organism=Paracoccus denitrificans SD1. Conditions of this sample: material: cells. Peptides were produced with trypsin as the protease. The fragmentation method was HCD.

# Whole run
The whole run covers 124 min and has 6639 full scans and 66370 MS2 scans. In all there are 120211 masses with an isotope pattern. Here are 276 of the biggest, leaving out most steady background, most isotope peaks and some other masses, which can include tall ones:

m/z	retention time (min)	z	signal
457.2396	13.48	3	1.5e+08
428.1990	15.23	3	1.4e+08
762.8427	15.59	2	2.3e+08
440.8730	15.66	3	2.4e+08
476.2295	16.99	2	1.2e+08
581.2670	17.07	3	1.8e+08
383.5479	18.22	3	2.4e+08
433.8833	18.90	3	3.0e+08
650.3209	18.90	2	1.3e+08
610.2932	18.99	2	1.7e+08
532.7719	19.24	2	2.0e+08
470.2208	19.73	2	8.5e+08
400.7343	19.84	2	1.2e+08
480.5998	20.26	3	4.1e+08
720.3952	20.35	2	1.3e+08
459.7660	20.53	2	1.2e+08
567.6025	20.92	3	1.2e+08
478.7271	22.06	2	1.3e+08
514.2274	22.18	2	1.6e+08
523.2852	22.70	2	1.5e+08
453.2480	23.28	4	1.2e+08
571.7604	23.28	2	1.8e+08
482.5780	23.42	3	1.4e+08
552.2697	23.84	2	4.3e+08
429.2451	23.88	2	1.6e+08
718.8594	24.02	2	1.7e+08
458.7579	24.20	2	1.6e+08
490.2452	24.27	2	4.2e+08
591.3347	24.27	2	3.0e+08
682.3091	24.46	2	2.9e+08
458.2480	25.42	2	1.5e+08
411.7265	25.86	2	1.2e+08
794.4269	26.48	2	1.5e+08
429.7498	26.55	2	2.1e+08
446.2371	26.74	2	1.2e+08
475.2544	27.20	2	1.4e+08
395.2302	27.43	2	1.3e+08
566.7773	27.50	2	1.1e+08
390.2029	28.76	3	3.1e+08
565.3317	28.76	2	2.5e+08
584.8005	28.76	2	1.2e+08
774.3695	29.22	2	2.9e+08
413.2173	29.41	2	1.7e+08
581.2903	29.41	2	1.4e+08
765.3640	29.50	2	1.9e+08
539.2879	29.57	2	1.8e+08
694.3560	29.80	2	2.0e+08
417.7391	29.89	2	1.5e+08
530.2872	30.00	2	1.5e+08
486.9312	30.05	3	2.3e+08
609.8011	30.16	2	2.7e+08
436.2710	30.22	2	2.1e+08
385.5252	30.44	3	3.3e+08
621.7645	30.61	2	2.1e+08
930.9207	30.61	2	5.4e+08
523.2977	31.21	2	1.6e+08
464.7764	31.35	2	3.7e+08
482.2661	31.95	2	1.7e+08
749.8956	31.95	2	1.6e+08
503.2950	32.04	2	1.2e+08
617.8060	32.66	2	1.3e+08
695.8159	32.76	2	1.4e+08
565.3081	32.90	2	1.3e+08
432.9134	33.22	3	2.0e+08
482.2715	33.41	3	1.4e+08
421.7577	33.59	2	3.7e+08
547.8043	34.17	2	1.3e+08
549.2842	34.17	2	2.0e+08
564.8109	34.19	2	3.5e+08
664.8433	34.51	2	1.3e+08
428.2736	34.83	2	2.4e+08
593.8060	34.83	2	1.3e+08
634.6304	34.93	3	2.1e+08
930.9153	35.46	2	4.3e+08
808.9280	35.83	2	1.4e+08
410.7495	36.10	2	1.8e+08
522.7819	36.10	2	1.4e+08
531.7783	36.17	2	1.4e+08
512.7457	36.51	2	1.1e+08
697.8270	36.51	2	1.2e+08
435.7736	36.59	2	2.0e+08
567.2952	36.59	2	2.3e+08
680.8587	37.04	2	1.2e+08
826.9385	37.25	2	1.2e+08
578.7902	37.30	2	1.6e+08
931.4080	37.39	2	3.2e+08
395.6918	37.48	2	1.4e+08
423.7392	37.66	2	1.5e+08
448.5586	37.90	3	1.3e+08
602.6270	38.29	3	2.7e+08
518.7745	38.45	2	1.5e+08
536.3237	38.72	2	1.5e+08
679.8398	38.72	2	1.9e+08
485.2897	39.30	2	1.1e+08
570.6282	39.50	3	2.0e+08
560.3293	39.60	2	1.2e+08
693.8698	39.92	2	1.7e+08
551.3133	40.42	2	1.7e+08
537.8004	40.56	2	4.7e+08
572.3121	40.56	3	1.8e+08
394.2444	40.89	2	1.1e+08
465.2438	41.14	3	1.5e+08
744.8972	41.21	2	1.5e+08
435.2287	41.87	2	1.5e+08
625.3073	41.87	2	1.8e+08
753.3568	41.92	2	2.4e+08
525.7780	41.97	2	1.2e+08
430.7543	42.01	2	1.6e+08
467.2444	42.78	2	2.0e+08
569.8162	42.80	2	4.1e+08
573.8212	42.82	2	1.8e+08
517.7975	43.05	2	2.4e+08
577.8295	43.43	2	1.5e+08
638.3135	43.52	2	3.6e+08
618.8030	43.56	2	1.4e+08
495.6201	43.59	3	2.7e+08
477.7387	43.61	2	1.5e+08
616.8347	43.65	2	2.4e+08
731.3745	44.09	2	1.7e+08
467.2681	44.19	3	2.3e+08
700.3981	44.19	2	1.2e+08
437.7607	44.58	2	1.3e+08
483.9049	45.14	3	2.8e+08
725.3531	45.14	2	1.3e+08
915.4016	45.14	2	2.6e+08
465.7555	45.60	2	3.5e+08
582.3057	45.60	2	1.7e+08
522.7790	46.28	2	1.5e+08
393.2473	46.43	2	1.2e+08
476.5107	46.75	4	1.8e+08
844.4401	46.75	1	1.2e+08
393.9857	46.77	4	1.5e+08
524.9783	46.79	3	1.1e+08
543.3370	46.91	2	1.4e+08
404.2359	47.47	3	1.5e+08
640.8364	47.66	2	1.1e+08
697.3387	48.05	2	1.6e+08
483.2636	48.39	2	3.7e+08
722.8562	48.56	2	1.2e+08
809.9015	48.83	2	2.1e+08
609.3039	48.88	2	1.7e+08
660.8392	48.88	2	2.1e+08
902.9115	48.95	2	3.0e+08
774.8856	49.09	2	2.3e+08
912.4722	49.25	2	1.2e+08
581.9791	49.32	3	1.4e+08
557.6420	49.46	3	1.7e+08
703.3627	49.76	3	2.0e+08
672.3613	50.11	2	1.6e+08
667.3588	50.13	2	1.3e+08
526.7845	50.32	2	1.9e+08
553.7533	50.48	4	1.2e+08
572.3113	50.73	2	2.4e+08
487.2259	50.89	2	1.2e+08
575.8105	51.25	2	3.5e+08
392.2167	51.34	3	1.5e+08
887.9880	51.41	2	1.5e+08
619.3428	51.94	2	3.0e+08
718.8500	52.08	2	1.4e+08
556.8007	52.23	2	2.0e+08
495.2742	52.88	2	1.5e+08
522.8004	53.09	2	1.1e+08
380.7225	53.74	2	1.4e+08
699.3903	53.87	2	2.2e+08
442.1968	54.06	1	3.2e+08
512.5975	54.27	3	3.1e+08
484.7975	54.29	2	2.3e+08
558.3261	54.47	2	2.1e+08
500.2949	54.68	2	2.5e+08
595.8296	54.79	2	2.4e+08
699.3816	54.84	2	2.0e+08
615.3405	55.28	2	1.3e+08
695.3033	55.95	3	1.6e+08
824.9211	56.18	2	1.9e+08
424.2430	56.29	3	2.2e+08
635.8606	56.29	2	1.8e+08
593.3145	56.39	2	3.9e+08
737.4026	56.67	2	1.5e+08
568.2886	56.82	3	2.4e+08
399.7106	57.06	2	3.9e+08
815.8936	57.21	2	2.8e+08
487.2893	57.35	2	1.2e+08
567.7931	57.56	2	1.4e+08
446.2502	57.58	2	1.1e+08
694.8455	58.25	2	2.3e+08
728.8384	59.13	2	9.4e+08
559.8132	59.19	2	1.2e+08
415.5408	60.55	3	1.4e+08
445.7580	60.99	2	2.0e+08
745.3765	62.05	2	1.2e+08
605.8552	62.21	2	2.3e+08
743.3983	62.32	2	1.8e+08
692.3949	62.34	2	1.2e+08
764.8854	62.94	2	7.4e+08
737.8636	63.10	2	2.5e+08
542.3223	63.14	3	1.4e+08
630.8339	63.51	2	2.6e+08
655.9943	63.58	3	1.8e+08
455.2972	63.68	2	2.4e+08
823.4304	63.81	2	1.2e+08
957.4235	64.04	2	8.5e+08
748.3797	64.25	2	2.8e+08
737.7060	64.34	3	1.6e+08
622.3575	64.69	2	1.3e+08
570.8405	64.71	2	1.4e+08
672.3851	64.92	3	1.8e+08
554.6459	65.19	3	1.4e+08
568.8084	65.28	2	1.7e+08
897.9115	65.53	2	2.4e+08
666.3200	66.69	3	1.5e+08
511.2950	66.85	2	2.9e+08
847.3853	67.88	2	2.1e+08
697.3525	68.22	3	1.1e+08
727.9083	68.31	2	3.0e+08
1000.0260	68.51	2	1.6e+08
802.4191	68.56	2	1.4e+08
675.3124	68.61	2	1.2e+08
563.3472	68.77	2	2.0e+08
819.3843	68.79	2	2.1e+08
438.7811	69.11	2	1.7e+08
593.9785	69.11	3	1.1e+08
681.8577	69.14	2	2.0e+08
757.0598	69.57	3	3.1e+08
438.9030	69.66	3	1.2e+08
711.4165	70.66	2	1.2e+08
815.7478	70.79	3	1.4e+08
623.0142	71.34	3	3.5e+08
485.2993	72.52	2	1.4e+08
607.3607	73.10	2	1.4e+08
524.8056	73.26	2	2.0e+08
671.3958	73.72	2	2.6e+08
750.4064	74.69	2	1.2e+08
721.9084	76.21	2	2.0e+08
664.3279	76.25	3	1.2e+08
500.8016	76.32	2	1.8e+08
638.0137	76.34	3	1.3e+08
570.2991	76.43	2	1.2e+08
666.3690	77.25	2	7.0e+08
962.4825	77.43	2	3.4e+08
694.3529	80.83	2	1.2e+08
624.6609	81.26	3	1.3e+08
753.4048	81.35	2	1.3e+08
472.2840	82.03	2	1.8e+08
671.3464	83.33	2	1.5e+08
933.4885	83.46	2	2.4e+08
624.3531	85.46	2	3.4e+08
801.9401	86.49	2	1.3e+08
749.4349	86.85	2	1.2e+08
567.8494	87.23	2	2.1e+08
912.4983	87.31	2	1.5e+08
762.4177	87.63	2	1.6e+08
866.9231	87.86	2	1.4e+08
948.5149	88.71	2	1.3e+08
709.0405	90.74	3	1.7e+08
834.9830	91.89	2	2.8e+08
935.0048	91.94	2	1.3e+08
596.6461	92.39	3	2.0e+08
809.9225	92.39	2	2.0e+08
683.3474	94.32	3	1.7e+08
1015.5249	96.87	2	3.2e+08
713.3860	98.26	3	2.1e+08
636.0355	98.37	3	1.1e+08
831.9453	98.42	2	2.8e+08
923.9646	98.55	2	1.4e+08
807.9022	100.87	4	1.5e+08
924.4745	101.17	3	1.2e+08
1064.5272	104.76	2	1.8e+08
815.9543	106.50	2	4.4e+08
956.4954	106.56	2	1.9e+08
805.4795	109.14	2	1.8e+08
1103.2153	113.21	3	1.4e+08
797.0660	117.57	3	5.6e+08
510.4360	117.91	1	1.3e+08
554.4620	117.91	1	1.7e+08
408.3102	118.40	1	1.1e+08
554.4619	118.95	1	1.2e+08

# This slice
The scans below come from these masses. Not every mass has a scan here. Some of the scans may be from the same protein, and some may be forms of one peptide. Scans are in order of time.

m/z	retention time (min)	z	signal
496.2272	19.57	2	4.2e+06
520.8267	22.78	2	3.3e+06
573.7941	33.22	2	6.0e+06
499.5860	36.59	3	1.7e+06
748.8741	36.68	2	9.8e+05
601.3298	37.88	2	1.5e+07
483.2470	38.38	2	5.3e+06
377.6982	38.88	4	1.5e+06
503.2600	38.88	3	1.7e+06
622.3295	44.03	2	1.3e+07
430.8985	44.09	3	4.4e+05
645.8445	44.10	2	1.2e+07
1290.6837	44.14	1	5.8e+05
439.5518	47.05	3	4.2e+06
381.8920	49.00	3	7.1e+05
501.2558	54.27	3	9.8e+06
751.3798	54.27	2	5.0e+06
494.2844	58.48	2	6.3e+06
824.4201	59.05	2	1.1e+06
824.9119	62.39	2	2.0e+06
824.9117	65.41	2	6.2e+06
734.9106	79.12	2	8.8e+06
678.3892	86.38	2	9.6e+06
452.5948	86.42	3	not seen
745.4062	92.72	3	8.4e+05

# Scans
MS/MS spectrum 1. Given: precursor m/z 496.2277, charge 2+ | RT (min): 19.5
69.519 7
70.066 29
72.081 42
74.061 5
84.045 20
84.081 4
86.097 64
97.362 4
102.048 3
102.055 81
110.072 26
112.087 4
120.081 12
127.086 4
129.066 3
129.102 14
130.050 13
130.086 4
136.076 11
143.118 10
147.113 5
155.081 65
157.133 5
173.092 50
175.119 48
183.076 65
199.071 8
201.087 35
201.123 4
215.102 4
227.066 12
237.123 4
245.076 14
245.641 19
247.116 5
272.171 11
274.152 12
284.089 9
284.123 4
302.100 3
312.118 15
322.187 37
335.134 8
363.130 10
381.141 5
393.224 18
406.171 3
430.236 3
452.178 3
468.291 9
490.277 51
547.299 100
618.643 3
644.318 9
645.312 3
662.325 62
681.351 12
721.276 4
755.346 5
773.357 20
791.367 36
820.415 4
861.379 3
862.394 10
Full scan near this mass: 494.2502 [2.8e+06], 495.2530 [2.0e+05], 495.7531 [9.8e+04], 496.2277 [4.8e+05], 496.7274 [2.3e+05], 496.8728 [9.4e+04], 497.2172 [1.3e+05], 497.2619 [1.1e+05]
Candidate: EAEDGPAFR
Estimated confidence: 0.99
From: Ppx/GppA phosphatase (Pden_1303, A1B1L4)
Annotation:
y(5)	547.299
a(1)	102.055
b(2)-H2O	183.076
internal GP	155.081
y(6)	662.325
y(4)	490.277
a(2)	173.092
y(1)	175.119
y(2)	322.187
y(7)	791.367
b(2)	201.087
imm P	70.066
imm E-H2O	84.045
y(7)-H2O	773.357
y(4)++	245.641
y(3)	393.224
b(3)-H2O	312.118
internal ED	245.076
internal ED-H2O	227.066
y(5)++	274.152
imm F	120.081
y(6)-H2O	644.318
internal EDG-H2O	284.089
imm R-NH3	112.087
internal GP-CO	127.086
internal EDG	302.100

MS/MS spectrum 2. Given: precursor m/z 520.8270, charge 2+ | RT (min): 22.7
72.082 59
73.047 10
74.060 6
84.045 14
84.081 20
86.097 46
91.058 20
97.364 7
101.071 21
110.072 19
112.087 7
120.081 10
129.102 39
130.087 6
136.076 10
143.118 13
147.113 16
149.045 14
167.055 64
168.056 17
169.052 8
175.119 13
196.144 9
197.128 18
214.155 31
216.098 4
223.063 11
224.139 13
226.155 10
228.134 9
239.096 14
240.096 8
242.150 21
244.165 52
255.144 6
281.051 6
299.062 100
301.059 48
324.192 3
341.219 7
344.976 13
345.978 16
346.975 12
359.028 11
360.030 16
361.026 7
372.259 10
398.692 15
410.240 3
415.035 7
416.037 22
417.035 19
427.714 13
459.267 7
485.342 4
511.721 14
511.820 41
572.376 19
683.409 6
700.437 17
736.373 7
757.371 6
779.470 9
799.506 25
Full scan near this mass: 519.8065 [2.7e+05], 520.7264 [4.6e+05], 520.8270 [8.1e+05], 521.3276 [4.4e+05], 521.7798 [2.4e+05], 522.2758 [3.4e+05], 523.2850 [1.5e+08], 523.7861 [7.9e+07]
Candidate: QLVQSLKPK
Estimated confidence: 0.99
From: Ppx/GppA phosphatase (Pden_1303, A1B1L4)
Annotation:
imm V	72.082
y(2)	244.165
imm L/I	86.097
prec-H2O++	511.820
y(1)-H2O	129.102
a(2)	214.155
y(7)	799.506
a(1)	101.071
b(2)	242.150
imm K-NH3	84.081
y(5)	572.376
y(6)	700.437
y(1)	147.113
imm Q-NH3	84.045
b(2)-H2O	224.139
y(2)-H2O	226.155
y(3)	372.259
b(7)-H2O	779.470
b(3)	341.219
y(1)-NH3	130.087
y(6)-NH3	683.409
y(4)	485.342
b(3)-NH3	324.192

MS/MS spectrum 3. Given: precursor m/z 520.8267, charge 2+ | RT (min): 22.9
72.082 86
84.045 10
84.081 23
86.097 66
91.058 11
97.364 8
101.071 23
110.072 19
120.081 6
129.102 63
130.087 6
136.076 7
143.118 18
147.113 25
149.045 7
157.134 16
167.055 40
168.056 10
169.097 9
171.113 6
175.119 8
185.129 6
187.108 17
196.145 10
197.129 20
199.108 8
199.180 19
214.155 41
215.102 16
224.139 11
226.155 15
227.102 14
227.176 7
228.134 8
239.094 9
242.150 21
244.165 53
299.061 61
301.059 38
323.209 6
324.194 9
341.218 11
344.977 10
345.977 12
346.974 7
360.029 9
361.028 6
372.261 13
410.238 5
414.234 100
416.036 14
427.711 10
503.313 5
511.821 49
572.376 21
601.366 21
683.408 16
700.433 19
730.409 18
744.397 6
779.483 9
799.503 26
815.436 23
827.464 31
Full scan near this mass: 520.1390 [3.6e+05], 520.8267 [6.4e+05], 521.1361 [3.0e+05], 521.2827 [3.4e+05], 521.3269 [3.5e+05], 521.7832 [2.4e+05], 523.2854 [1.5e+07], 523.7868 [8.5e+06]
Same precursor as scan 2 and at about the same time. Shared peaks include scan 2's b(2), b(3), y(1), y(2), y(3), y(5), y(6) and y(7).
Candidate: QLVQSLKPK
Estimated confidence: 0.99
From: Ppx/GppA phosphatase (Pden_1303, A1B1L4)
Annotation:
imm V	72.082
imm L/I	86.097
y(1)-H2O	129.102
y(2)	244.165
prec-H2O++	511.821
a(2)	214.155
y(7)	799.503
y(1)	147.113
imm K-NH3	84.081
a(1)	101.071
y(5)	572.376
b(2)	242.150
y(6)	700.433
y(6)-NH3	683.408
y(2)-H2O	226.155
y(3)	372.261
b(2)-H2O	224.139
b(3)	341.218
imm Q-NH3	84.045
b(7)-H2O	779.483
b(3)-NH3	324.194
b(3)-H2O	323.209
y(1)-NH3	130.087

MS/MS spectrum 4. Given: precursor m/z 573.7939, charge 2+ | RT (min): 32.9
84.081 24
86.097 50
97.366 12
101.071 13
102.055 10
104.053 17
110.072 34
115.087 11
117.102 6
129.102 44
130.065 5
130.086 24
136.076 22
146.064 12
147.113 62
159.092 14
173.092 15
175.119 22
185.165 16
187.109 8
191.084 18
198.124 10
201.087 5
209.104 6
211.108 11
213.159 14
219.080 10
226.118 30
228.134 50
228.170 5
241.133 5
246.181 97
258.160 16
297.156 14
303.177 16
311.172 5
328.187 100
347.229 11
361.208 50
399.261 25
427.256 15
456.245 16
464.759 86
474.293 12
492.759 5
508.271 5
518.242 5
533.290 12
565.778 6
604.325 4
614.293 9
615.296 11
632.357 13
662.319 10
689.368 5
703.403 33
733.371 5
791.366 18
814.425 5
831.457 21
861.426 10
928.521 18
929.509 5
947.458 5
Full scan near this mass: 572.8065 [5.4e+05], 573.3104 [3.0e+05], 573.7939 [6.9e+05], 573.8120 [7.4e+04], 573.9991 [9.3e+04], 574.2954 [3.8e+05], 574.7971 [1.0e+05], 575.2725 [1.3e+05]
Candidate: MSPQAVADTVK
Estimated confidence: 0.99
From: Ppx/GppA phosphatase (Pden_1303, A1B1L4)
Annotation:
y(2)	246.181
y(9)++	464.759
y(1)	147.113
y(1)-H2O	129.102
y(7)	703.403
imm K-NH3	84.081
y(1)-NH3	130.086
y(8)	831.457
a(2)	191.084
y(9)	928.521
imm M	104.053
y(9)-NH3++	456.245
internal PQA	297.156
y(6)	632.357
imm Q	101.071
y(5)	533.290
y(3)	347.229
b(2)	219.080
b(6)	614.293
y(8)-NH3	814.425
y(2)-H2O	228.170
y(10)++	508.271

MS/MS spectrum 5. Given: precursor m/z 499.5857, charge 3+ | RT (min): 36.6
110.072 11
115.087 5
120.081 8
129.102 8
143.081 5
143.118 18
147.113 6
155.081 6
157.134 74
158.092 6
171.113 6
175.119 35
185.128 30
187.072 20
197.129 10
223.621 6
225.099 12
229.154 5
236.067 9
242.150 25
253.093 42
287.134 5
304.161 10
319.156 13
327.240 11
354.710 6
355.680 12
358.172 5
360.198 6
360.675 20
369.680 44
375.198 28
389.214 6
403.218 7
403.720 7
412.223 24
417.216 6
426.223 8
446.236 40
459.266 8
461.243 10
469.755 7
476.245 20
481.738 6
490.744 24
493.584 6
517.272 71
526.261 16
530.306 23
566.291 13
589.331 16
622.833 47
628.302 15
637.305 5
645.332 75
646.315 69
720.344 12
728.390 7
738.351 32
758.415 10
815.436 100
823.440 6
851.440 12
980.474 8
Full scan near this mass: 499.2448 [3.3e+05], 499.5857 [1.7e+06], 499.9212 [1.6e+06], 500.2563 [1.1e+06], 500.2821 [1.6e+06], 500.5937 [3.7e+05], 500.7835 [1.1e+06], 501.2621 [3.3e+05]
Candidate: DHIRDTIEAAAER
Estimated confidence: 0.99
From: Ppx/GppA phosphatase (Pden_1303, A1B1L4)
Annotation:
y(5)	517.272
y(6)	646.315
y(11)++	622.833
b(6)++	369.680
b(2)	253.093
y(4)	446.236
y(1)	175.119
b(6)	738.351
y(3)	375.198
b(8)++	490.744
b(6)-H2O++	360.675
b(9)++	526.261
y(6)-H2O	628.302
b(5)++	319.156
y(10)++	566.291
b(6)-H2O	720.344
b(7)	851.440
a(2)	225.099
imm H	110.072
y(2)	304.161
y(12)+++	461.243
b(8)	980.474
b(7)++	426.223
a(7)	823.440
b(8)-H2O++	481.738
prec-H2O+++	493.584
y(4)++	223.621
b(7)-H2O++	417.216
y(1)-NH3	158.092
b(5)	637.305
y(3)-NH3	358.172
internal AA	143.081
internal AA-CO	115.087
y(2)-NH3	287.134
Further peaks fit a co-eluting peptide: ALGIDAVNAR, 2+, precursor 500.28. Ions: b(2) 185.128, b(3) 242.150, y(3) 360.198, y(4) 459.266, y(5) 530.306, y(6) 645.332, y(7) 758.415, y(8) 815.436

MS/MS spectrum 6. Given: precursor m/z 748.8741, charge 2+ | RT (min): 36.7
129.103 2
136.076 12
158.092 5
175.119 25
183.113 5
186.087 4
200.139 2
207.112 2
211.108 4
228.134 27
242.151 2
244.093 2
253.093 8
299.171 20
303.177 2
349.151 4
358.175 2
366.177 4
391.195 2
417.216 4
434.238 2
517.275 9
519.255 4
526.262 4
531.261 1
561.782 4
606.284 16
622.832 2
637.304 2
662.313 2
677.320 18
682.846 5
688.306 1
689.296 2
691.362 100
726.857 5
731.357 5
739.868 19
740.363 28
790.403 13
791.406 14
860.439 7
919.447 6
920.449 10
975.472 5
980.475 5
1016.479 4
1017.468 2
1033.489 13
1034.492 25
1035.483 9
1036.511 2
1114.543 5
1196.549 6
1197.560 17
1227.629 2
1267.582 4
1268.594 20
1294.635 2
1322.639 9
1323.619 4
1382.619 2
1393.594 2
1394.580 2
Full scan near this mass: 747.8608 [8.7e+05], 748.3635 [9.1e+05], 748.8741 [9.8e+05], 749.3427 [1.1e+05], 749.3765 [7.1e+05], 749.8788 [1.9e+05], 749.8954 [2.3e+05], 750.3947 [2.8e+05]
The same neutral mass as scan 5, at another charge and at about the same time. Shared peaks include scan 5's b(2), b(5), b(8), b(9)++, y(1), y(5) and y(11)++.
Candidate: DHIRDTIEAAAER
Estimated confidence: 0.99
From: Ppx/GppA phosphatase (Pden_1303, A1B1L4)
Annotation:
y(12)++	691.362
prec-NH3++	740.363
y(1)	175.119
b(9)-NH3	1034.492
prec-H2O++	739.868
y(5)	517.275
b(12)	1322.639
b(2)	253.093
y(8)	860.439
b(8)	980.475
y(9)	975.472
y(1)-NH3	158.092
y(10)-NH3	1114.543
y(12)-NH3++	682.846
b(7)-H2O++	417.216
b(10)++	561.782
b(3)	366.177
b(9)++	526.262
b(5)	637.304
y(3)-NH3	358.175
y(11)++	622.832
y(11)-NH3	1227.629
a(12)	1294.635
Further peaks fit a co-eluting peptide: INAYNELASQSER, 2+, precursor 747.86. Ions: b(2) 228.134, b(3) 299.171, y(3) 391.195, y(4) 519.255, y(5) 606.284, y(6) 677.320, y(7) 790.403, y(8) 919.447, y(9) 1033.489, y(10) 1196.549, y(11) 1267.582

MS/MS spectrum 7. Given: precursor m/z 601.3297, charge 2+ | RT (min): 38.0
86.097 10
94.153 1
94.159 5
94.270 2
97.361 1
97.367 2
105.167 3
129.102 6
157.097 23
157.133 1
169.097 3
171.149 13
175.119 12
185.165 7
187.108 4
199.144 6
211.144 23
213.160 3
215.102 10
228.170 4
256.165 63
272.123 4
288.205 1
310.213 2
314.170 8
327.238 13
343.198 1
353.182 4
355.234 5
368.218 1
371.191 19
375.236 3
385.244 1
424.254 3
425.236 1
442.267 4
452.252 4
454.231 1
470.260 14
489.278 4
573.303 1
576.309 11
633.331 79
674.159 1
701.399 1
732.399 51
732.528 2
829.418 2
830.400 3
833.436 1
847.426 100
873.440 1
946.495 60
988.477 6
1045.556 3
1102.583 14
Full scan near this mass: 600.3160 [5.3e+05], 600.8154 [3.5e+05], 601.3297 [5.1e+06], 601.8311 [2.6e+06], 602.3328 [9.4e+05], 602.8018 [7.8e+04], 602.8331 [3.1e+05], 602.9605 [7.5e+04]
Candidate: VGVVDVGSNSIR
Estimated confidence: 0.99
From: Ppx/GppA phosphatase (Pden_1303, A1B1L4)
Annotation:
y(8)	847.426
y(6)	633.331
b(3)	256.165
y(9)	946.495
y(7)	732.399
b(2)	157.097
internal GVVD	371.191
b(5)	470.260
y(11)	1102.583
a(4)	327.238
internal VV-CO	171.149
y(1)	175.119
y(5)	576.309
internal VD	215.102
imm L/I	86.097
internal VVD	314.170
a(2)	129.102
internal VV	199.144
b(4)	355.234
a(5)	442.267
b(5)-H2O	452.252
y(4)	489.278
internal DVG	272.123
internal VD-CO	187.108
a(3)	228.170
y(10)	1045.556
y(8)-NH3	830.400
y(3)	375.236
y(8)-H2O	829.418
y(2)	288.205

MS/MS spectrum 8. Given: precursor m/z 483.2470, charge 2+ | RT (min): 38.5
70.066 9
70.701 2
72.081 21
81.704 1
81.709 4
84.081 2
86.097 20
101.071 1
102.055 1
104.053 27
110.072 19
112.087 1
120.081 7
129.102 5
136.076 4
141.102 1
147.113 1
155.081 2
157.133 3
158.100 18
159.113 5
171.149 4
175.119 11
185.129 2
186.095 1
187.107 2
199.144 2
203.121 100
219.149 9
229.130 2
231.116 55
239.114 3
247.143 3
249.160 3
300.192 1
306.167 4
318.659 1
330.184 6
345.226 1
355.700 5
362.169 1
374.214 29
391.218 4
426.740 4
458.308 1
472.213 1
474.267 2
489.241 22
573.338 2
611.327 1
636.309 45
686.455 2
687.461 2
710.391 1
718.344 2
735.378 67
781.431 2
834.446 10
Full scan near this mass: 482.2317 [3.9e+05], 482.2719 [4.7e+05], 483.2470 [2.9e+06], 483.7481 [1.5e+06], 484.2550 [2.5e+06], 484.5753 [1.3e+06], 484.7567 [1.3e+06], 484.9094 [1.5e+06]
Candidate: MVVFDGAAR
Estimated confidence: 0.99
From: Ppx/GppA phosphatase (Pden_1303, A1B1L4)
Annotation:
a(2)	203.121
y(7)	735.378
b(2)	231.116
y(6)	636.309
y(4)	374.214
imm M	104.053
y(5)	489.241
imm V	72.081
y(1)	175.119
y(8)	834.446
internal VF-CO	219.149
imm F	120.081
b(3)	330.184
internal VV-CO	171.149
internal VF	247.143
internal VV	199.144
y(2)-NH3	229.130
y(7)-NH3	718.344
imm R-NH3	112.087
y(6)++	318.659
y(5)-NH3	472.213
internal VFD	362.169

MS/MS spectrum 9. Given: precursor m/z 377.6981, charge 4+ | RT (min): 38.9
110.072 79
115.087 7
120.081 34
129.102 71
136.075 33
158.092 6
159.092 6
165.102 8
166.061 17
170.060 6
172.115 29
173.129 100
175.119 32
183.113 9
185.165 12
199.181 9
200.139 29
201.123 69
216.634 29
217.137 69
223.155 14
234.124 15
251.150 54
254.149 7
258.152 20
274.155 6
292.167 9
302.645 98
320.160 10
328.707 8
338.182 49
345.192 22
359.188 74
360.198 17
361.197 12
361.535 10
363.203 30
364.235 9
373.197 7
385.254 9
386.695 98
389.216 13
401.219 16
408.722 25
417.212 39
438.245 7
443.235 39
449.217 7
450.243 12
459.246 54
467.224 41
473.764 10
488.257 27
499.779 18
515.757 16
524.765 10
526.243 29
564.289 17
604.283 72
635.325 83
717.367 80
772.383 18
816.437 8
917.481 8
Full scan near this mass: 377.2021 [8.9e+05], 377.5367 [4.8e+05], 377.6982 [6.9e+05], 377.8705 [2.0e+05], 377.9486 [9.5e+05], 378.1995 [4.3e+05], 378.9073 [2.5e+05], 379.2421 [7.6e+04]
Candidate: AKYPMTVLHEYR
Estimated confidence: 0.99
From: Ppx/GppA phosphatase (Pden_1303, A1B1L4)
Annotation:
internal TV-CO	173.129
y(4)++	302.645
y(5)	717.367
imm H	110.072
y(5)++	359.188
y(4)	604.283
internal TV	201.123
internal LH	251.150
y(7)++	459.246
y(2)	338.182
y(3)	467.224
imm Y	136.075
y(1)	175.119
b(3)	363.203
b(2)	200.139
y(6)++	408.722
b(3)-H2O	345.192
y(9)-H2O++	564.289
y(8)-H2O++	515.757
internal LH-CO	223.155
internal KYP	389.216
y(7)-H2O++	450.243
y(8)++	524.765
internal KY	292.167
b(2)-NH3	183.113
y(6)	816.437
y(7)	917.481
y(3)-H2O	449.217
prec-H2O++++	373.197
y(1)-NH3	158.092
Further peaks fit a co-eluting peptide: MILHFQNAR, 3+, precursor 377.20. Ions: y(3) 360.198, y(4) 488.257, y(5) 635.325, y(6) 772.383

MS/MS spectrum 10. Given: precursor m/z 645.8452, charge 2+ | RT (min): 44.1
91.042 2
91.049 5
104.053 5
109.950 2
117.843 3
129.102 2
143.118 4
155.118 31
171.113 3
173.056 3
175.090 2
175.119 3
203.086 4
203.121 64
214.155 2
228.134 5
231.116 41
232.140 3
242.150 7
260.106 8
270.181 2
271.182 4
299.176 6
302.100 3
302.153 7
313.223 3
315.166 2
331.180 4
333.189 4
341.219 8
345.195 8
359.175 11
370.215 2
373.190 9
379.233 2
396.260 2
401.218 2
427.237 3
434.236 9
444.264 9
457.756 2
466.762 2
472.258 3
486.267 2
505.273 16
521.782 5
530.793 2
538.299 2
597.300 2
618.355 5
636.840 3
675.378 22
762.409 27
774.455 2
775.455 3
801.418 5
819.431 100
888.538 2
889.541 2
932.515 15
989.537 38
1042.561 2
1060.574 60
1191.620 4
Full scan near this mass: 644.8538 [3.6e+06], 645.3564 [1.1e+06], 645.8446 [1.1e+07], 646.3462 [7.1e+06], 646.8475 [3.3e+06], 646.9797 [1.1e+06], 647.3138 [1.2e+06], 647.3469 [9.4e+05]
Candidate: VMAGLGSGLATTGR
Estimated confidence: 0.99
From: Ppx/GppA phosphatase (Pden_1303, A1B1L4)
Annotation:
y(9)	819.431
a(2)	203.121
y(12)	1060.574
b(2)	231.116
y(11)	989.537
y(8)	762.409
y(7)	675.378
y(5)	505.273
y(10)	932.515
b(4)	359.175
y(4)	434.236
internal MAGL	373.190
a(5)	444.264
internal MAG	260.106
b(3)	302.153
internal AGL	242.150
y(6)	618.355
imm M	104.053
y(12)-H2O++	521.782
internal GLG	228.134
y(9)-H2O	801.418
y(3)	333.189
internal MA	203.086
internal GL-CO	143.118
y(13)	1191.620
a(4)	331.180
y(1)	175.119
b(5)	472.258
internal GL	171.113
y(2)	232.140
prec-H2O++	636.840
y(11)-H2O++	486.267
y(12)++	530.793
y(9)-H2O++	401.218
y(12)-H2O	1042.561
internal MA-CO	175.090
y(10)-H2O++	457.756
y(10)++	466.762
internal GLGS	315.166

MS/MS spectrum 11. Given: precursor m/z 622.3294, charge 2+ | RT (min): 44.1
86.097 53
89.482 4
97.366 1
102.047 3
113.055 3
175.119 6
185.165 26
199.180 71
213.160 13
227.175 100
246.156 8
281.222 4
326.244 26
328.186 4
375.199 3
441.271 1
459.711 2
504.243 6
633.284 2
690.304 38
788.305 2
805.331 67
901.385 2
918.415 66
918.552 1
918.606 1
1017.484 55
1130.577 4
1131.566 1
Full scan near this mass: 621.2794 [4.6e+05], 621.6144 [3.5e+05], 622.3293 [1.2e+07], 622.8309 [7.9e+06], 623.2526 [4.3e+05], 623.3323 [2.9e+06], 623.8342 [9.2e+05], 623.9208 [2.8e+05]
Candidate: LLVIDGEEEAR
Estimated confidence: 0.99
From: Ppx/GppA phosphatase (Pden_1303, A1B1L4)
Annotation:
b(2)	227.175
a(2)	199.180
y(7)	805.331
y(8)	918.415
y(9)	1017.484
imm L/I	86.097
y(6)	690.304
internal LV-CO	185.165
b(3)	326.244
internal LV	213.160
y(2)	246.156
y(4)	504.243
y(1)	175.119
y(10)	1130.577
internal VID	328.186
y(3)	375.199
y(8)++	459.711
y(5)	633.284
y(8)-NH3	901.385
y(7)-NH3	788.305
internal LVID	441.271

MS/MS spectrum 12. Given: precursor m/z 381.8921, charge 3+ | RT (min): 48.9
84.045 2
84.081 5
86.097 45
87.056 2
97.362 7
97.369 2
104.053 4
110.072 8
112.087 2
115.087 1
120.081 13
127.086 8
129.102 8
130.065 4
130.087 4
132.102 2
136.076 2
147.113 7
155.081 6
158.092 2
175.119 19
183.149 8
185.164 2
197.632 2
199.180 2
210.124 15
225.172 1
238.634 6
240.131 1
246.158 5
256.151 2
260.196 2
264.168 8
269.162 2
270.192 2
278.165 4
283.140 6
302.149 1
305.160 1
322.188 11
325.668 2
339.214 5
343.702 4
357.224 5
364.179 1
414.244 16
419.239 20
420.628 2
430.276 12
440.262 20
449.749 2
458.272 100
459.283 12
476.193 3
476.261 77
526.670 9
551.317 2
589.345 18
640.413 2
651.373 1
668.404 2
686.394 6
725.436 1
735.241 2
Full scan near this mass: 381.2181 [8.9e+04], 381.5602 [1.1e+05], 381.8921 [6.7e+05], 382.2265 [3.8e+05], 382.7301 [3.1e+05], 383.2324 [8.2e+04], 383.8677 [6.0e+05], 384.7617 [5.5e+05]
Candidate: RISTPLGPFR
Estimated confidence: 0.99
From: Ppx/GppA phosphatase (Pden_1303, A1B1L4)
Annotation:
b(4)	458.272
y(4)	476.261
imm L/I	86.097
b(4)-H2O	440.262
y(3)	419.239
y(1)	175.119
y(5)	589.345
y(3)++	210.124
imm F	120.081
a(4)	430.276
y(2)	322.188
b(2)-NH3++	127.086
y(6)	686.394
internal GP	155.081
y(4)++	238.634
b(3)	357.224
b(3)-H2O	339.214
b(5)++	278.165
y(6)++	343.702
imm R-NH3	112.087
a(6)	640.413
b(5)-H2O++	269.162
b(2)	270.192
y(1)-NH3	158.092
b(6)	668.404
internal GPF	302.149
b(7)	725.436
y(2)-NH3	305.160

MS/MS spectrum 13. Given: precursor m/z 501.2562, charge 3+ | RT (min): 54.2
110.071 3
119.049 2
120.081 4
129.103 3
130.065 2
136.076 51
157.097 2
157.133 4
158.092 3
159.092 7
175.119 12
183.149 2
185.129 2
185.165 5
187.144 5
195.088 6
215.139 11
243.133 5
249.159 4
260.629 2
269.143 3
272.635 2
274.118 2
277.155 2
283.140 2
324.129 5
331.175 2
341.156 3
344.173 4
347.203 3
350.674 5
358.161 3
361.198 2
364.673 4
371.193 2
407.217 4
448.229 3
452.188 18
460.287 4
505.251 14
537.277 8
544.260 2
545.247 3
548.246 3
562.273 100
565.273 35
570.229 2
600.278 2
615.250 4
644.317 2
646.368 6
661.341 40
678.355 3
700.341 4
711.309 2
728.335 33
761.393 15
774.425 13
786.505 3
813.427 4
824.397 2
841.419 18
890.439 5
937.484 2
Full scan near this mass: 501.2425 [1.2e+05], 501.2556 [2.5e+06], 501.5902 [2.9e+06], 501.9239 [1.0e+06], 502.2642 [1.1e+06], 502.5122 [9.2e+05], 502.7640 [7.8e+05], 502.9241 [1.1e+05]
Candidate: GHEQIYLVGGSWR
Estimated confidence: 0.99
From: Ppx/GppA phosphatase (Pden_1303, A1B1L4)
Annotation:
y(5)	562.273
imm Y	136.076
y(6)	661.341
b(5)	565.273
b(6)	728.335
b(7)	841.419
b(4)	452.188
y(4)	505.251
y(7)	774.425
y(1)	175.119
a(5)	537.277
imm W	159.092
b(2)	195.088
b(3)	324.129
a(6)	700.341
y(2)-NH3	344.173
a(7)	813.427
b(6)++	364.673
internal IY-CO	249.159
y(5)-NH3	545.247
imm H	110.071
y(3)	448.229
y(1)-NH3	158.092
internal VG-CO	129.103
b(5)-NH3	548.246
y(2)	361.198
b(6)-NH3	711.309
internal VG	157.097
internal SW	274.118
y(5)-H2O	544.260
internal IY	277.155
y(6)-NH3	644.317
y(6)++	331.175
b(5)++	283.140
b(7)-NH3	824.397
y(8)	937.484
y(5)-H2O++	272.635
internal EQI	371.193

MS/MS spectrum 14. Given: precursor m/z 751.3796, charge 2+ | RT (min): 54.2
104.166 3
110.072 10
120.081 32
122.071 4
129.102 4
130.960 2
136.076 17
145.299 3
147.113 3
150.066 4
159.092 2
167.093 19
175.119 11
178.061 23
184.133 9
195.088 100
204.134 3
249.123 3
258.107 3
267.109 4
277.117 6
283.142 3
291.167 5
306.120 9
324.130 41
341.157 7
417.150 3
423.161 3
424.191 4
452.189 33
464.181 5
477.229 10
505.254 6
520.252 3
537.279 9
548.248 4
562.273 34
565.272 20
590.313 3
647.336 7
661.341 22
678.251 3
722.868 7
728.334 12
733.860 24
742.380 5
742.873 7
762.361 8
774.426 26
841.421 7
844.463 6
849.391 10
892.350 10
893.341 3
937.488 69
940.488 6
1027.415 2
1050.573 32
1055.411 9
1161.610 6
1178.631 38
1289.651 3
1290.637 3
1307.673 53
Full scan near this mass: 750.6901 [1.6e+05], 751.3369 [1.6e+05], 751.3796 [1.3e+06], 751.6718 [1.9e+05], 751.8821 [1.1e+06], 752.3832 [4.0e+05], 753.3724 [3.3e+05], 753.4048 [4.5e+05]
The same neutral mass as scan 13, in a different charge state and at about the same time. The peaks in common include scan 13's b(6), b(7), y(1), y(4), y(5), y(6), y(7) and y(8).
Candidate: GHEQIYLVGGSWR
Estimated confidence: 0.99
From: Ppx/GppA phosphatase (Pden_1303, A1B1L4)
Annotation:
b(2)	195.088
y(8)	937.488
y(11)	1307.673
b(3)	324.130
y(10)	1178.631
y(5)	562.273
b(4)	452.189
y(9)	1050.573
y(7)	774.426
y(6)	661.341
b(5)	565.272
a(2)	167.093
imm Y	136.076
b(6)	728.334
y(1)	175.119
imm H	110.072
a(5)	537.279
b(3)-H2O	306.120
y(12)++	722.868
prec-NH3++	742.873
b(7)	841.421
b(8)	940.488
y(10)-NH3	1161.610
y(4)	505.254
prec-H2O++	742.380
internal HE	267.109
b(5)-NH3	548.248
a(4)	424.191
y(11)-NH3	1290.637
y(11)-H2O	1289.651
internal EQ	258.107
imm W	159.092

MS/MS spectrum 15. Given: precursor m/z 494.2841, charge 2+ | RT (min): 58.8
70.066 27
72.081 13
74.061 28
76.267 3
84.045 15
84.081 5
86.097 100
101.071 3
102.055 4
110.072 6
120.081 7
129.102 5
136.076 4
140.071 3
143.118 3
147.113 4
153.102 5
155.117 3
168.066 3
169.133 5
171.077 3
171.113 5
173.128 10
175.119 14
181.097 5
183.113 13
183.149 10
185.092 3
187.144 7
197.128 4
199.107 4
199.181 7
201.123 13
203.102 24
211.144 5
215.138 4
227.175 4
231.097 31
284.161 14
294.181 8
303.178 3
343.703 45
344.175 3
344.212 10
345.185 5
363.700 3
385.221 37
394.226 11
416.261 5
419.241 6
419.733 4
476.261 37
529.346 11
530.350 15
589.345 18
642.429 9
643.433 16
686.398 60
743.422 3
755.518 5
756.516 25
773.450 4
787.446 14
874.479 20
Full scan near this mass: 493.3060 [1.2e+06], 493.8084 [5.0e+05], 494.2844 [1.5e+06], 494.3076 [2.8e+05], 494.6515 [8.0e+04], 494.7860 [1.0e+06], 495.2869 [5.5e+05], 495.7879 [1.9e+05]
Compared with scan 12, the neutral mass is about 156.10 Da lighter. The peaks in common include scan 12's y(1), y(3), y(4), y(5), y(6) and y(6)++. Moved by the same mass: scan 12's b(3) to 201.123 (b(2) here).
Candidate: ISTPLGPFR
Estimated confidence: 0.99
From: Ppx/GppA phosphatase (Pden_1303, A1B1L4)
Annotation:
imm L/I	86.097
y(6)	686.398
y(6)++	343.703
y(4)	476.261
y(7)-H2O++	385.221
imm T	74.061
imm P	70.066
y(8)	874.479
y(5)	589.345
y(7)	787.446
b(3)-H2O	284.161
y(1)	175.119
b(2)	201.123
b(2)-H2O	183.113
y(7)++	394.226
internal PL-CO	183.149
a(2)	173.128
imm F	120.081
y(3)	419.241
internal PL	211.144
internal TP-H2O	181.097
internal LG	171.113
internal TP	199.107
internal LG-CO	143.118
Further peaks fit a co-eluting peptide: TELILLQR, 2+, precursor 493.31. Ions: b(2) 231.097, y(2) 303.178, y(3) 416.261, y(4) 529.346, y(5) 642.429, y(6) 755.518

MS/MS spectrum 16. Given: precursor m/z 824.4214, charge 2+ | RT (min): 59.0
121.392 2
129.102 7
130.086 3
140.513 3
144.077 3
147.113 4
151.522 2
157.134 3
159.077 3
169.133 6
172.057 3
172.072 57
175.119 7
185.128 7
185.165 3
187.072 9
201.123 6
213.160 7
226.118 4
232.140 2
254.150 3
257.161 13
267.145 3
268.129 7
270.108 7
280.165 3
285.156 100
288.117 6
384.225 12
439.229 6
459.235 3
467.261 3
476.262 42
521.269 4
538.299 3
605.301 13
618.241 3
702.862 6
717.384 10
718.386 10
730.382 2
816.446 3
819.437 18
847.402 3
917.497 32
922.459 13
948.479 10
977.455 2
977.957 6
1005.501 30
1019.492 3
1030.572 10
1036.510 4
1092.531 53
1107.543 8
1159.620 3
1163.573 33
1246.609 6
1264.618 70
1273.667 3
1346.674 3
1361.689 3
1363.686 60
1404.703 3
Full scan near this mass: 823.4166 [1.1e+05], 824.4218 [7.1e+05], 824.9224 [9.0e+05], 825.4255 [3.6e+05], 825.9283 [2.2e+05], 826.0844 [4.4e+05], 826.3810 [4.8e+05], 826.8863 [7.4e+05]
Candidate: NGIVTASGETIEPFGR
Estimated confidence: 0.99
From: Ppx/GppA phosphatase (Pden_1303, A1B1L4)
Annotation:
b(3)	285.156
y(12)	1264.618
y(13)	1363.686
b(2)	172.072
y(10)	1092.531
y(4)	476.262
y(11)	1163.573
y(9)	1005.501
y(7)	819.437
y(5)	605.301
a(3)	257.161
b(4)	384.225
y(6)	718.386
y(8)	948.479
internal GE	187.072
internal GET-H2O	270.108
y(1)	175.119
internal IV	213.160
b(3)-NH3	268.129
internal GET	288.117
y(12)-H2O	1246.609
internal VT	201.123
b(5)-H2O	467.261
a(2)	144.077
b(3)-H2O	267.145
internal AS	159.077
internal IV-CO	185.165
b(6)-H2O	538.299
y(4)-NH3	459.235
y(14)-NH3++	730.382
y(2)	232.140

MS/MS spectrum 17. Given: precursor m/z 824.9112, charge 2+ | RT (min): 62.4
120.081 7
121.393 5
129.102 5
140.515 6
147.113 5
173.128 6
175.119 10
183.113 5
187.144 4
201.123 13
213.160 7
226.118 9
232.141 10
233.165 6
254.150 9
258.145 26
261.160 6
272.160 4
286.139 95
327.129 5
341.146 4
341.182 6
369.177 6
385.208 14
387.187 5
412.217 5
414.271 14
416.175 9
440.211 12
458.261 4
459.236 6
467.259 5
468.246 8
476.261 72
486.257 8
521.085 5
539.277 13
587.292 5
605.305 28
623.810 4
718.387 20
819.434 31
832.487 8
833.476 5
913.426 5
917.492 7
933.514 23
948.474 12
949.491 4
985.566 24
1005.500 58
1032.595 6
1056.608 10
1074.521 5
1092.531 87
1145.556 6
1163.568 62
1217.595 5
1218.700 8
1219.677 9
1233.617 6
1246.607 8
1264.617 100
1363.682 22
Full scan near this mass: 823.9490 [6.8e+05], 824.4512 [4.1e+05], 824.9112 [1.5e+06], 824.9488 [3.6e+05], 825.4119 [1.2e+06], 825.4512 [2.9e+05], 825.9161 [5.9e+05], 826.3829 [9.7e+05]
Compared with scan 16, this peptide measures about 0.98 Da heavier. Shared peaks include that scan's y(6), y(7), y(8), y(9), y(10), y(11), y(12) and y(13). Shifted by that mass: that scan's b(3) to 286.139, b(4) to 385.208.
Candidate: N[Deamidated]GIVTASGETIEPFGR
Estimated confidence: 0.98
From: Ppx/GppA phosphatase (Pden_1303, A1B1L4)
Annotation:
y(12)	1264.617
b(3)	286.139
y(10)	1092.531
y(4)	476.261
y(11)	1163.568
y(9)	1005.500
y(7)	819.434
y(5)	605.305
a(3)	258.145
y(13)	1363.682
y(6)	718.387
b(4)	385.208
b(6)-H2O	539.277
internal VT	201.123
y(8)	948.474
y(2)	232.141
y(1)	175.119
internal VTA-H2O	254.150
y(12)-H2O	1246.607
b(5)-H2O	468.246
b(5)	486.257
internal IV	213.160
imm F	120.081
internal VT-CO	173.128
y(11)-H2O	1145.556
y(4)-NH3	459.236
b(10)-H2O	913.426
y(10)-H2O	1074.521
y(5)-H2O	587.292
internal VT-H2O	183.113
internal VTA	272.160
y(12)-H2O++	623.810
a(5)	458.261

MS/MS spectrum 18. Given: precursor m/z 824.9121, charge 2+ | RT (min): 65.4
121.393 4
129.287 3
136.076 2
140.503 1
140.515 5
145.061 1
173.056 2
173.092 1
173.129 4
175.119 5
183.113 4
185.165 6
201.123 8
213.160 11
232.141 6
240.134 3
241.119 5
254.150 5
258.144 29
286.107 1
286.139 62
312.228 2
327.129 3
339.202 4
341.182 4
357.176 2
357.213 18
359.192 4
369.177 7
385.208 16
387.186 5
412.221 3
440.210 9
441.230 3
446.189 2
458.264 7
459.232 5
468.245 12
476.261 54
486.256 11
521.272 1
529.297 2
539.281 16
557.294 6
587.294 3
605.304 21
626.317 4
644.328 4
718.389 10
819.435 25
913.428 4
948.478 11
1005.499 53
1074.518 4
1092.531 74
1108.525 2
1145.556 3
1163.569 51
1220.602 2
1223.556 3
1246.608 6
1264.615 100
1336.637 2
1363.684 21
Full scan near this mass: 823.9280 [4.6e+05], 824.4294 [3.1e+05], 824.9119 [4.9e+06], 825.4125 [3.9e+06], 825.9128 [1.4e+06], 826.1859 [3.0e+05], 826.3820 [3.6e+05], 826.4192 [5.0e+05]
The same precursor as scan 17, but 3 min later. Shared peaks include scan 17's y(6), y(7), y(8), y(9), y(10), y(11), y(12) and y(13).
Candidate: N[Deamidated]GIVTASGETIEPFGR
Estimated confidence: 0.99
From: Ppx/GppA phosphatase (Pden_1303, A1B1L4)
Annotation:
y(12)	1264.615
y(10)	1092.531
b(3)	286.139
y(4)	476.261
y(9)	1005.499
y(11)	1163.569
a(3)	258.144
y(7)	819.435
y(5)	605.304
y(13)	1363.684
a(4)	357.213
b(4)	385.208
b(6)-H2O	539.281
b(5)-H2O	468.245
y(8)	948.478
b(5)	486.256
internal IV	213.160
y(6)	718.389
internal VT	201.123
a(5)	458.264
internal IV-CO	185.165
y(12)-H2O	1246.608
y(2)	232.141
b(6)	557.294
y(1)	175.119
y(4)-NH3	459.232
b(7)-H2O	626.317
internal VTAS	359.192
b(10)-H2O	913.428
internal VT-H2O	183.113
b(7)	644.328
y(10)-H2O	1074.518
internal VT-CO	173.129
y(11)-H2O	1145.556
y(5)-H2O	587.294
b(2)	173.056
a(6)	529.297
a(2)	145.061
internal TA	173.092

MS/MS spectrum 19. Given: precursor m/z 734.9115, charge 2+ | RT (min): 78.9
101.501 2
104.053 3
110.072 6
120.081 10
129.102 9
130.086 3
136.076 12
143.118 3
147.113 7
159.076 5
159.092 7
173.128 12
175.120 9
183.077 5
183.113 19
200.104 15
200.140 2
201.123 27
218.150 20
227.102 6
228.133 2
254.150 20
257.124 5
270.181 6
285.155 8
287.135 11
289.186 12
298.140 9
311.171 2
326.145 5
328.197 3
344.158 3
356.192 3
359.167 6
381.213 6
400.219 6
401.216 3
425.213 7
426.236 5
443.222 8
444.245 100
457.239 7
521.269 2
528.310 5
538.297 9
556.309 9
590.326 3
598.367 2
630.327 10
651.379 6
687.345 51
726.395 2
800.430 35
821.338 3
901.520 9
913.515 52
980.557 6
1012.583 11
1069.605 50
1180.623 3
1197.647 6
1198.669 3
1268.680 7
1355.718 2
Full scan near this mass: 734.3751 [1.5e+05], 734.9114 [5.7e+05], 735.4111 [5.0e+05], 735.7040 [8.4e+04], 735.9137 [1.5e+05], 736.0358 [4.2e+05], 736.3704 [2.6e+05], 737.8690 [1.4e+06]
Candidate: LSAQGVLLGWPEAK
Estimated confidence: 0.99
From: Ppx/GppA phosphatase (Pden_1303, A1B1L4)
Annotation:
y(4)	444.245
y(8)	913.515
y(6)	687.345
y(10)	1069.605
y(7)	800.430
b(2)	201.123
y(2)	218.150
b(3)-H2O	254.150
b(2)-H2O	183.113
internal AQ	200.104
a(2)	173.128
internal SAQ	287.135
y(9)	1012.583
y(5)	630.327
internal PEA	298.140
y(1)-H2O	129.102
b(6)-H2O	538.297
b(6)	556.309
internal QGV	285.155
y(1)	147.113
imm W	159.092
b(5)	457.239
b(4)	400.219
b(7)-H2O	651.379
internal GVL	270.181
internal PE	227.102
internal SA	159.076
y(4)-H2O	426.236
a(6)	528.310
internal AQG	257.124
y(1)-NH3	130.086
internal AQGV	356.192
internal SAQG	344.158
y(11)-H2O++	590.326
prec-NH3++	726.395
y(2)-H2O	200.140

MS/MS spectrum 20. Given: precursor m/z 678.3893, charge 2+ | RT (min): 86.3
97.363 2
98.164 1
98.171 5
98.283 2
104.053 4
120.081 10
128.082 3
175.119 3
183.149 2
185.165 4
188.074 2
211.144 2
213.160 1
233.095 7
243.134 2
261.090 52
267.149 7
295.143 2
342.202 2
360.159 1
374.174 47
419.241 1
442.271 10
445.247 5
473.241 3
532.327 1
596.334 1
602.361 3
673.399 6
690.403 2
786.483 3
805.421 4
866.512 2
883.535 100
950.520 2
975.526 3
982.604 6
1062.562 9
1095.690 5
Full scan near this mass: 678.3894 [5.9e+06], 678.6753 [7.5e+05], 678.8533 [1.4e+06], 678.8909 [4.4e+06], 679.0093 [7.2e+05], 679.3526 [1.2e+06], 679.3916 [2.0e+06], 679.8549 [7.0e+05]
Candidate: MELVPLASQVLR
Estimated confidence: 0.99
From: Ppx/GppA phosphatase (Pden_1303, A1B1L4)
Annotation:
y(8)	883.535
b(2)	261.090
b(3)	374.174
y(8)++	442.271
a(2)	233.095
y(9)	982.604
y(6)	673.399
a(4)	445.247
y(10)	1095.690
internal LV-CO	185.165
imm M	104.053
y(1)	175.119
y(5)	602.361
y(7)	786.483
b(4)	473.241
internal PL-CO	183.149
y(8)-NH3	866.512
internal PL	211.144
internal ELV	342.202
internal EL	243.134
internal LV	213.160

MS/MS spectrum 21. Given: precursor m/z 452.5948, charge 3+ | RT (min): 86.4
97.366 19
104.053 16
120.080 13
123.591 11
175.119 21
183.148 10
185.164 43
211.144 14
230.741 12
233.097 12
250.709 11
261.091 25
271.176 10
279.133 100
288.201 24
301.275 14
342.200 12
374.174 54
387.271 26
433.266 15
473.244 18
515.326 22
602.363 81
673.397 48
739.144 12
The same neutral mass as scan 20, at another charge and at about the same time. Shared peaks include scan 20's b(2), b(3), b(4), y(1), y(5) and y(6).
Candidate: MELVPLASQVLR
Estimated confidence: 0.99
From: Ppx/GppA phosphatase (Pden_1303, A1B1L4)
Annotation:
y(5)	602.363
b(3)	374.174
y(6)	673.397
y(3)	387.271
b(2)	261.091
y(2)	288.201
y(4)	515.326
y(1)	175.119
b(4)	473.244
imm M	104.053
y(8)-H2O++	433.266
internal PL	211.144
a(2)	233.097
internal ELV	342.200
y(2)-NH3	271.176
internal PL-CO	183.148

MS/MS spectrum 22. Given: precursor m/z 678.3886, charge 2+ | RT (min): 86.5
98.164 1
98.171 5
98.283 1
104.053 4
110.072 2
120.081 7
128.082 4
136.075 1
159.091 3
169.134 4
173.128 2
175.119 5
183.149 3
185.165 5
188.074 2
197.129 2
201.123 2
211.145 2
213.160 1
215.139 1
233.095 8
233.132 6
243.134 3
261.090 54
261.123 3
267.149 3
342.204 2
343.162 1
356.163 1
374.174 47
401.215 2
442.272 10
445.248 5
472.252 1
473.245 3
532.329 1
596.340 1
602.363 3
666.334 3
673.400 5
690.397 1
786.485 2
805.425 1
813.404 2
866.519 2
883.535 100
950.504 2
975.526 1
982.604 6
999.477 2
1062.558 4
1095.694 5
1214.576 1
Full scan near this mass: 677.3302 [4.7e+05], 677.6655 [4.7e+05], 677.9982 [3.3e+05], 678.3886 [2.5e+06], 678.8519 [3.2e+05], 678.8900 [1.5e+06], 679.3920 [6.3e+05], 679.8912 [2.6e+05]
The same neutral mass as scan 21, in a different charge state and at about the same time. Shared peaks include scan 21's b(2), b(3), b(4), y(1), y(5) and y(6).
Candidate: MELVPLASQVLR
Estimated confidence: 0.99
From: Ppx/GppA phosphatase (Pden_1303, A1B1L4)
Annotation:
y(8)	883.535
b(2)	261.090
b(3)	374.174
y(8)++	442.272
a(2)	233.095
y(9)	982.604
y(10)	1095.694
y(6)	673.400
internal LV-CO	185.165
a(4)	445.248
y(1)	175.119
imm M	104.053
internal VP-CO	169.134
y(5)	602.363
internal PL-CO	183.149
b(4)	473.245
internal EL	243.134
y(7)	786.485
internal VP	197.129
internal ELV	342.204
internal PL	211.145
internal LV	213.160
internal PLASQV	596.340
internal EL-CO	215.139
b(3)-H2O	356.163

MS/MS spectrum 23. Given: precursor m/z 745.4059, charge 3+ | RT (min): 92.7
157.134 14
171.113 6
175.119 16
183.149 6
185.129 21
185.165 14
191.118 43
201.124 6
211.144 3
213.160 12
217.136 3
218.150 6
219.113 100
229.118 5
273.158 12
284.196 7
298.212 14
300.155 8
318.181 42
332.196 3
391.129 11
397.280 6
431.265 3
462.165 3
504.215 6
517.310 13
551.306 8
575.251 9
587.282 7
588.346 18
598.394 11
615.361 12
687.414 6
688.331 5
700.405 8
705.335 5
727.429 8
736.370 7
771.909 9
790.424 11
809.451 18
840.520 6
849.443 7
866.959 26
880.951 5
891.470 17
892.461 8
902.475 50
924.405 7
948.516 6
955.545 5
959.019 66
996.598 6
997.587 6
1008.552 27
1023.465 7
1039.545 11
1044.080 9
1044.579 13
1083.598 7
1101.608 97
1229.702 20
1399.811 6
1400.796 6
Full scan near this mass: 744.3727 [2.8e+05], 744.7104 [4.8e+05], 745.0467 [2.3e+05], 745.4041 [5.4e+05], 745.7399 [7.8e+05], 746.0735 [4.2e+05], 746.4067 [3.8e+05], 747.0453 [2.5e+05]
Candidate: FAVLADSMGIKPLTCVATAAVR
Estimated confidence: 0.90
From: Ppx/GppA phosphatase (Pden_1303, A1B1L4)
Annotation:
b(2)	219.113
y(11)	1101.608
y(19)++	959.019
y(18)++	902.475
a(2)	191.118
b(3)	318.181
y(20)++	1008.552
y(17)++	866.959
internal LA	185.129
y(12)	1229.702
y(16)++	809.451
y(6)	588.346
y(9)	891.470
y(1)	175.119
internal LA-CO	157.134
internal VL-CO	185.165
y(21)++ 13C	1044.579
y(5)	517.310
internal VL	213.160
y(12)++	615.361
y(8)	790.424
internal DSMG	391.129
y(21)++	1044.080
internal LAD	300.155
y(14)++	700.405
y(11)++	551.306
internal AVL	284.196
y(11)-H2O	1083.598
internal AV	171.113
y(14)	1399.811
y(7)	687.414
internal PL-CO	183.149
internal PL	211.144
b(4)	431.265

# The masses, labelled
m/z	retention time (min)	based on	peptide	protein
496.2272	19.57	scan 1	EAEDGPAFR	Ppx/GppA phosphatase (A1B1L4)
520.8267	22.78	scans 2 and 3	QLVQSLKPK	Ppx/GppA phosphatase (A1B1L4)
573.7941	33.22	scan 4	MSPQAVADTVK	Ppx/GppA phosphatase (A1B1L4)
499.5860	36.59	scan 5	DHIRDTIEAAAER	Ppx/GppA phosphatase (A1B1L4)
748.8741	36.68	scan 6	DHIRDTIEAAAER	Ppx/GppA phosphatase (A1B1L4)
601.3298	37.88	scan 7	VGVVDVGSNSIR	Ppx/GppA phosphatase (A1B1L4)
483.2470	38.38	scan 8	MVVFDGAAR	Ppx/GppA phosphatase (A1B1L4)
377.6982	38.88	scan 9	AKYPMTVLHEYR	Ppx/GppA phosphatase (A1B1L4)
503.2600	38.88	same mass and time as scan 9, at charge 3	AKYPMTVLHEYR	Ppx/GppA phosphatase (A1B1L4)
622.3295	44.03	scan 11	LLVIDGEEEAR	Ppx/GppA phosphatase (A1B1L4)
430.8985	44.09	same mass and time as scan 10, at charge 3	VMAGLGSGLATTGR	Ppx/GppA phosphatase (A1B1L4)
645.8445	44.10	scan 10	VMAGLGSGLATTGR	Ppx/GppA phosphatase (A1B1L4)
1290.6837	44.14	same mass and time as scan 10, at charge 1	VMAGLGSGLATTGR	Ppx/GppA phosphatase (A1B1L4)
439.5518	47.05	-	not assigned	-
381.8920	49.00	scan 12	RISTPLGPFR	Ppx/GppA phosphatase (A1B1L4)
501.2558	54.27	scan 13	GHEQIYLVGGSWR	Ppx/GppA phosphatase (A1B1L4)
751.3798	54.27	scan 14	GHEQIYLVGGSWR	Ppx/GppA phosphatase (A1B1L4)
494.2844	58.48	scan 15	ISTPLGPFR	Ppx/GppA phosphatase (A1B1L4)
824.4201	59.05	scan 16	NGIVTASGETIEPFGR	Ppx/GppA phosphatase (A1B1L4)
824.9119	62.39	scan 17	N[Deamidated]GIVTASGETIEPFGR	Ppx/GppA phosphatase (A1B1L4)
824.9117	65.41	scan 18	N[Deamidated]GIVTASGETIEPFGR	Ppx/GppA phosphatase (A1B1L4)
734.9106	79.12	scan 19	LSAQGVLLGWPEAK	Ppx/GppA phosphatase (A1B1L4)
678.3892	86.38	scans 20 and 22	MELVPLASQVLR	Ppx/GppA phosphatase (A1B1L4)
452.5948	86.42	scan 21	MELVPLASQVLR	Ppx/GppA phosphatase (A1B1L4)
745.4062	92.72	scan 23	FAVLADSMGIKPLTCVATAAVR	Ppx/GppA phosphatase (A1B1L4)

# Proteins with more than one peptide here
- Scans 1, 2, 3, 4, 5, 6, 7, 8, 9, 10, 11, 12, 13, 14, 15, 16, 17, 18, 19, 20, 21, 22 and 23: 16 peptides of Ppx/GppA phosphatase (Pden_1303, A1B1L4). These scans cover residues 2-17, 31-51, 61-74, 90-120, 131-155, 179-188, 201-213, 217-229, 239-261 and 282-302 of its 513 residues.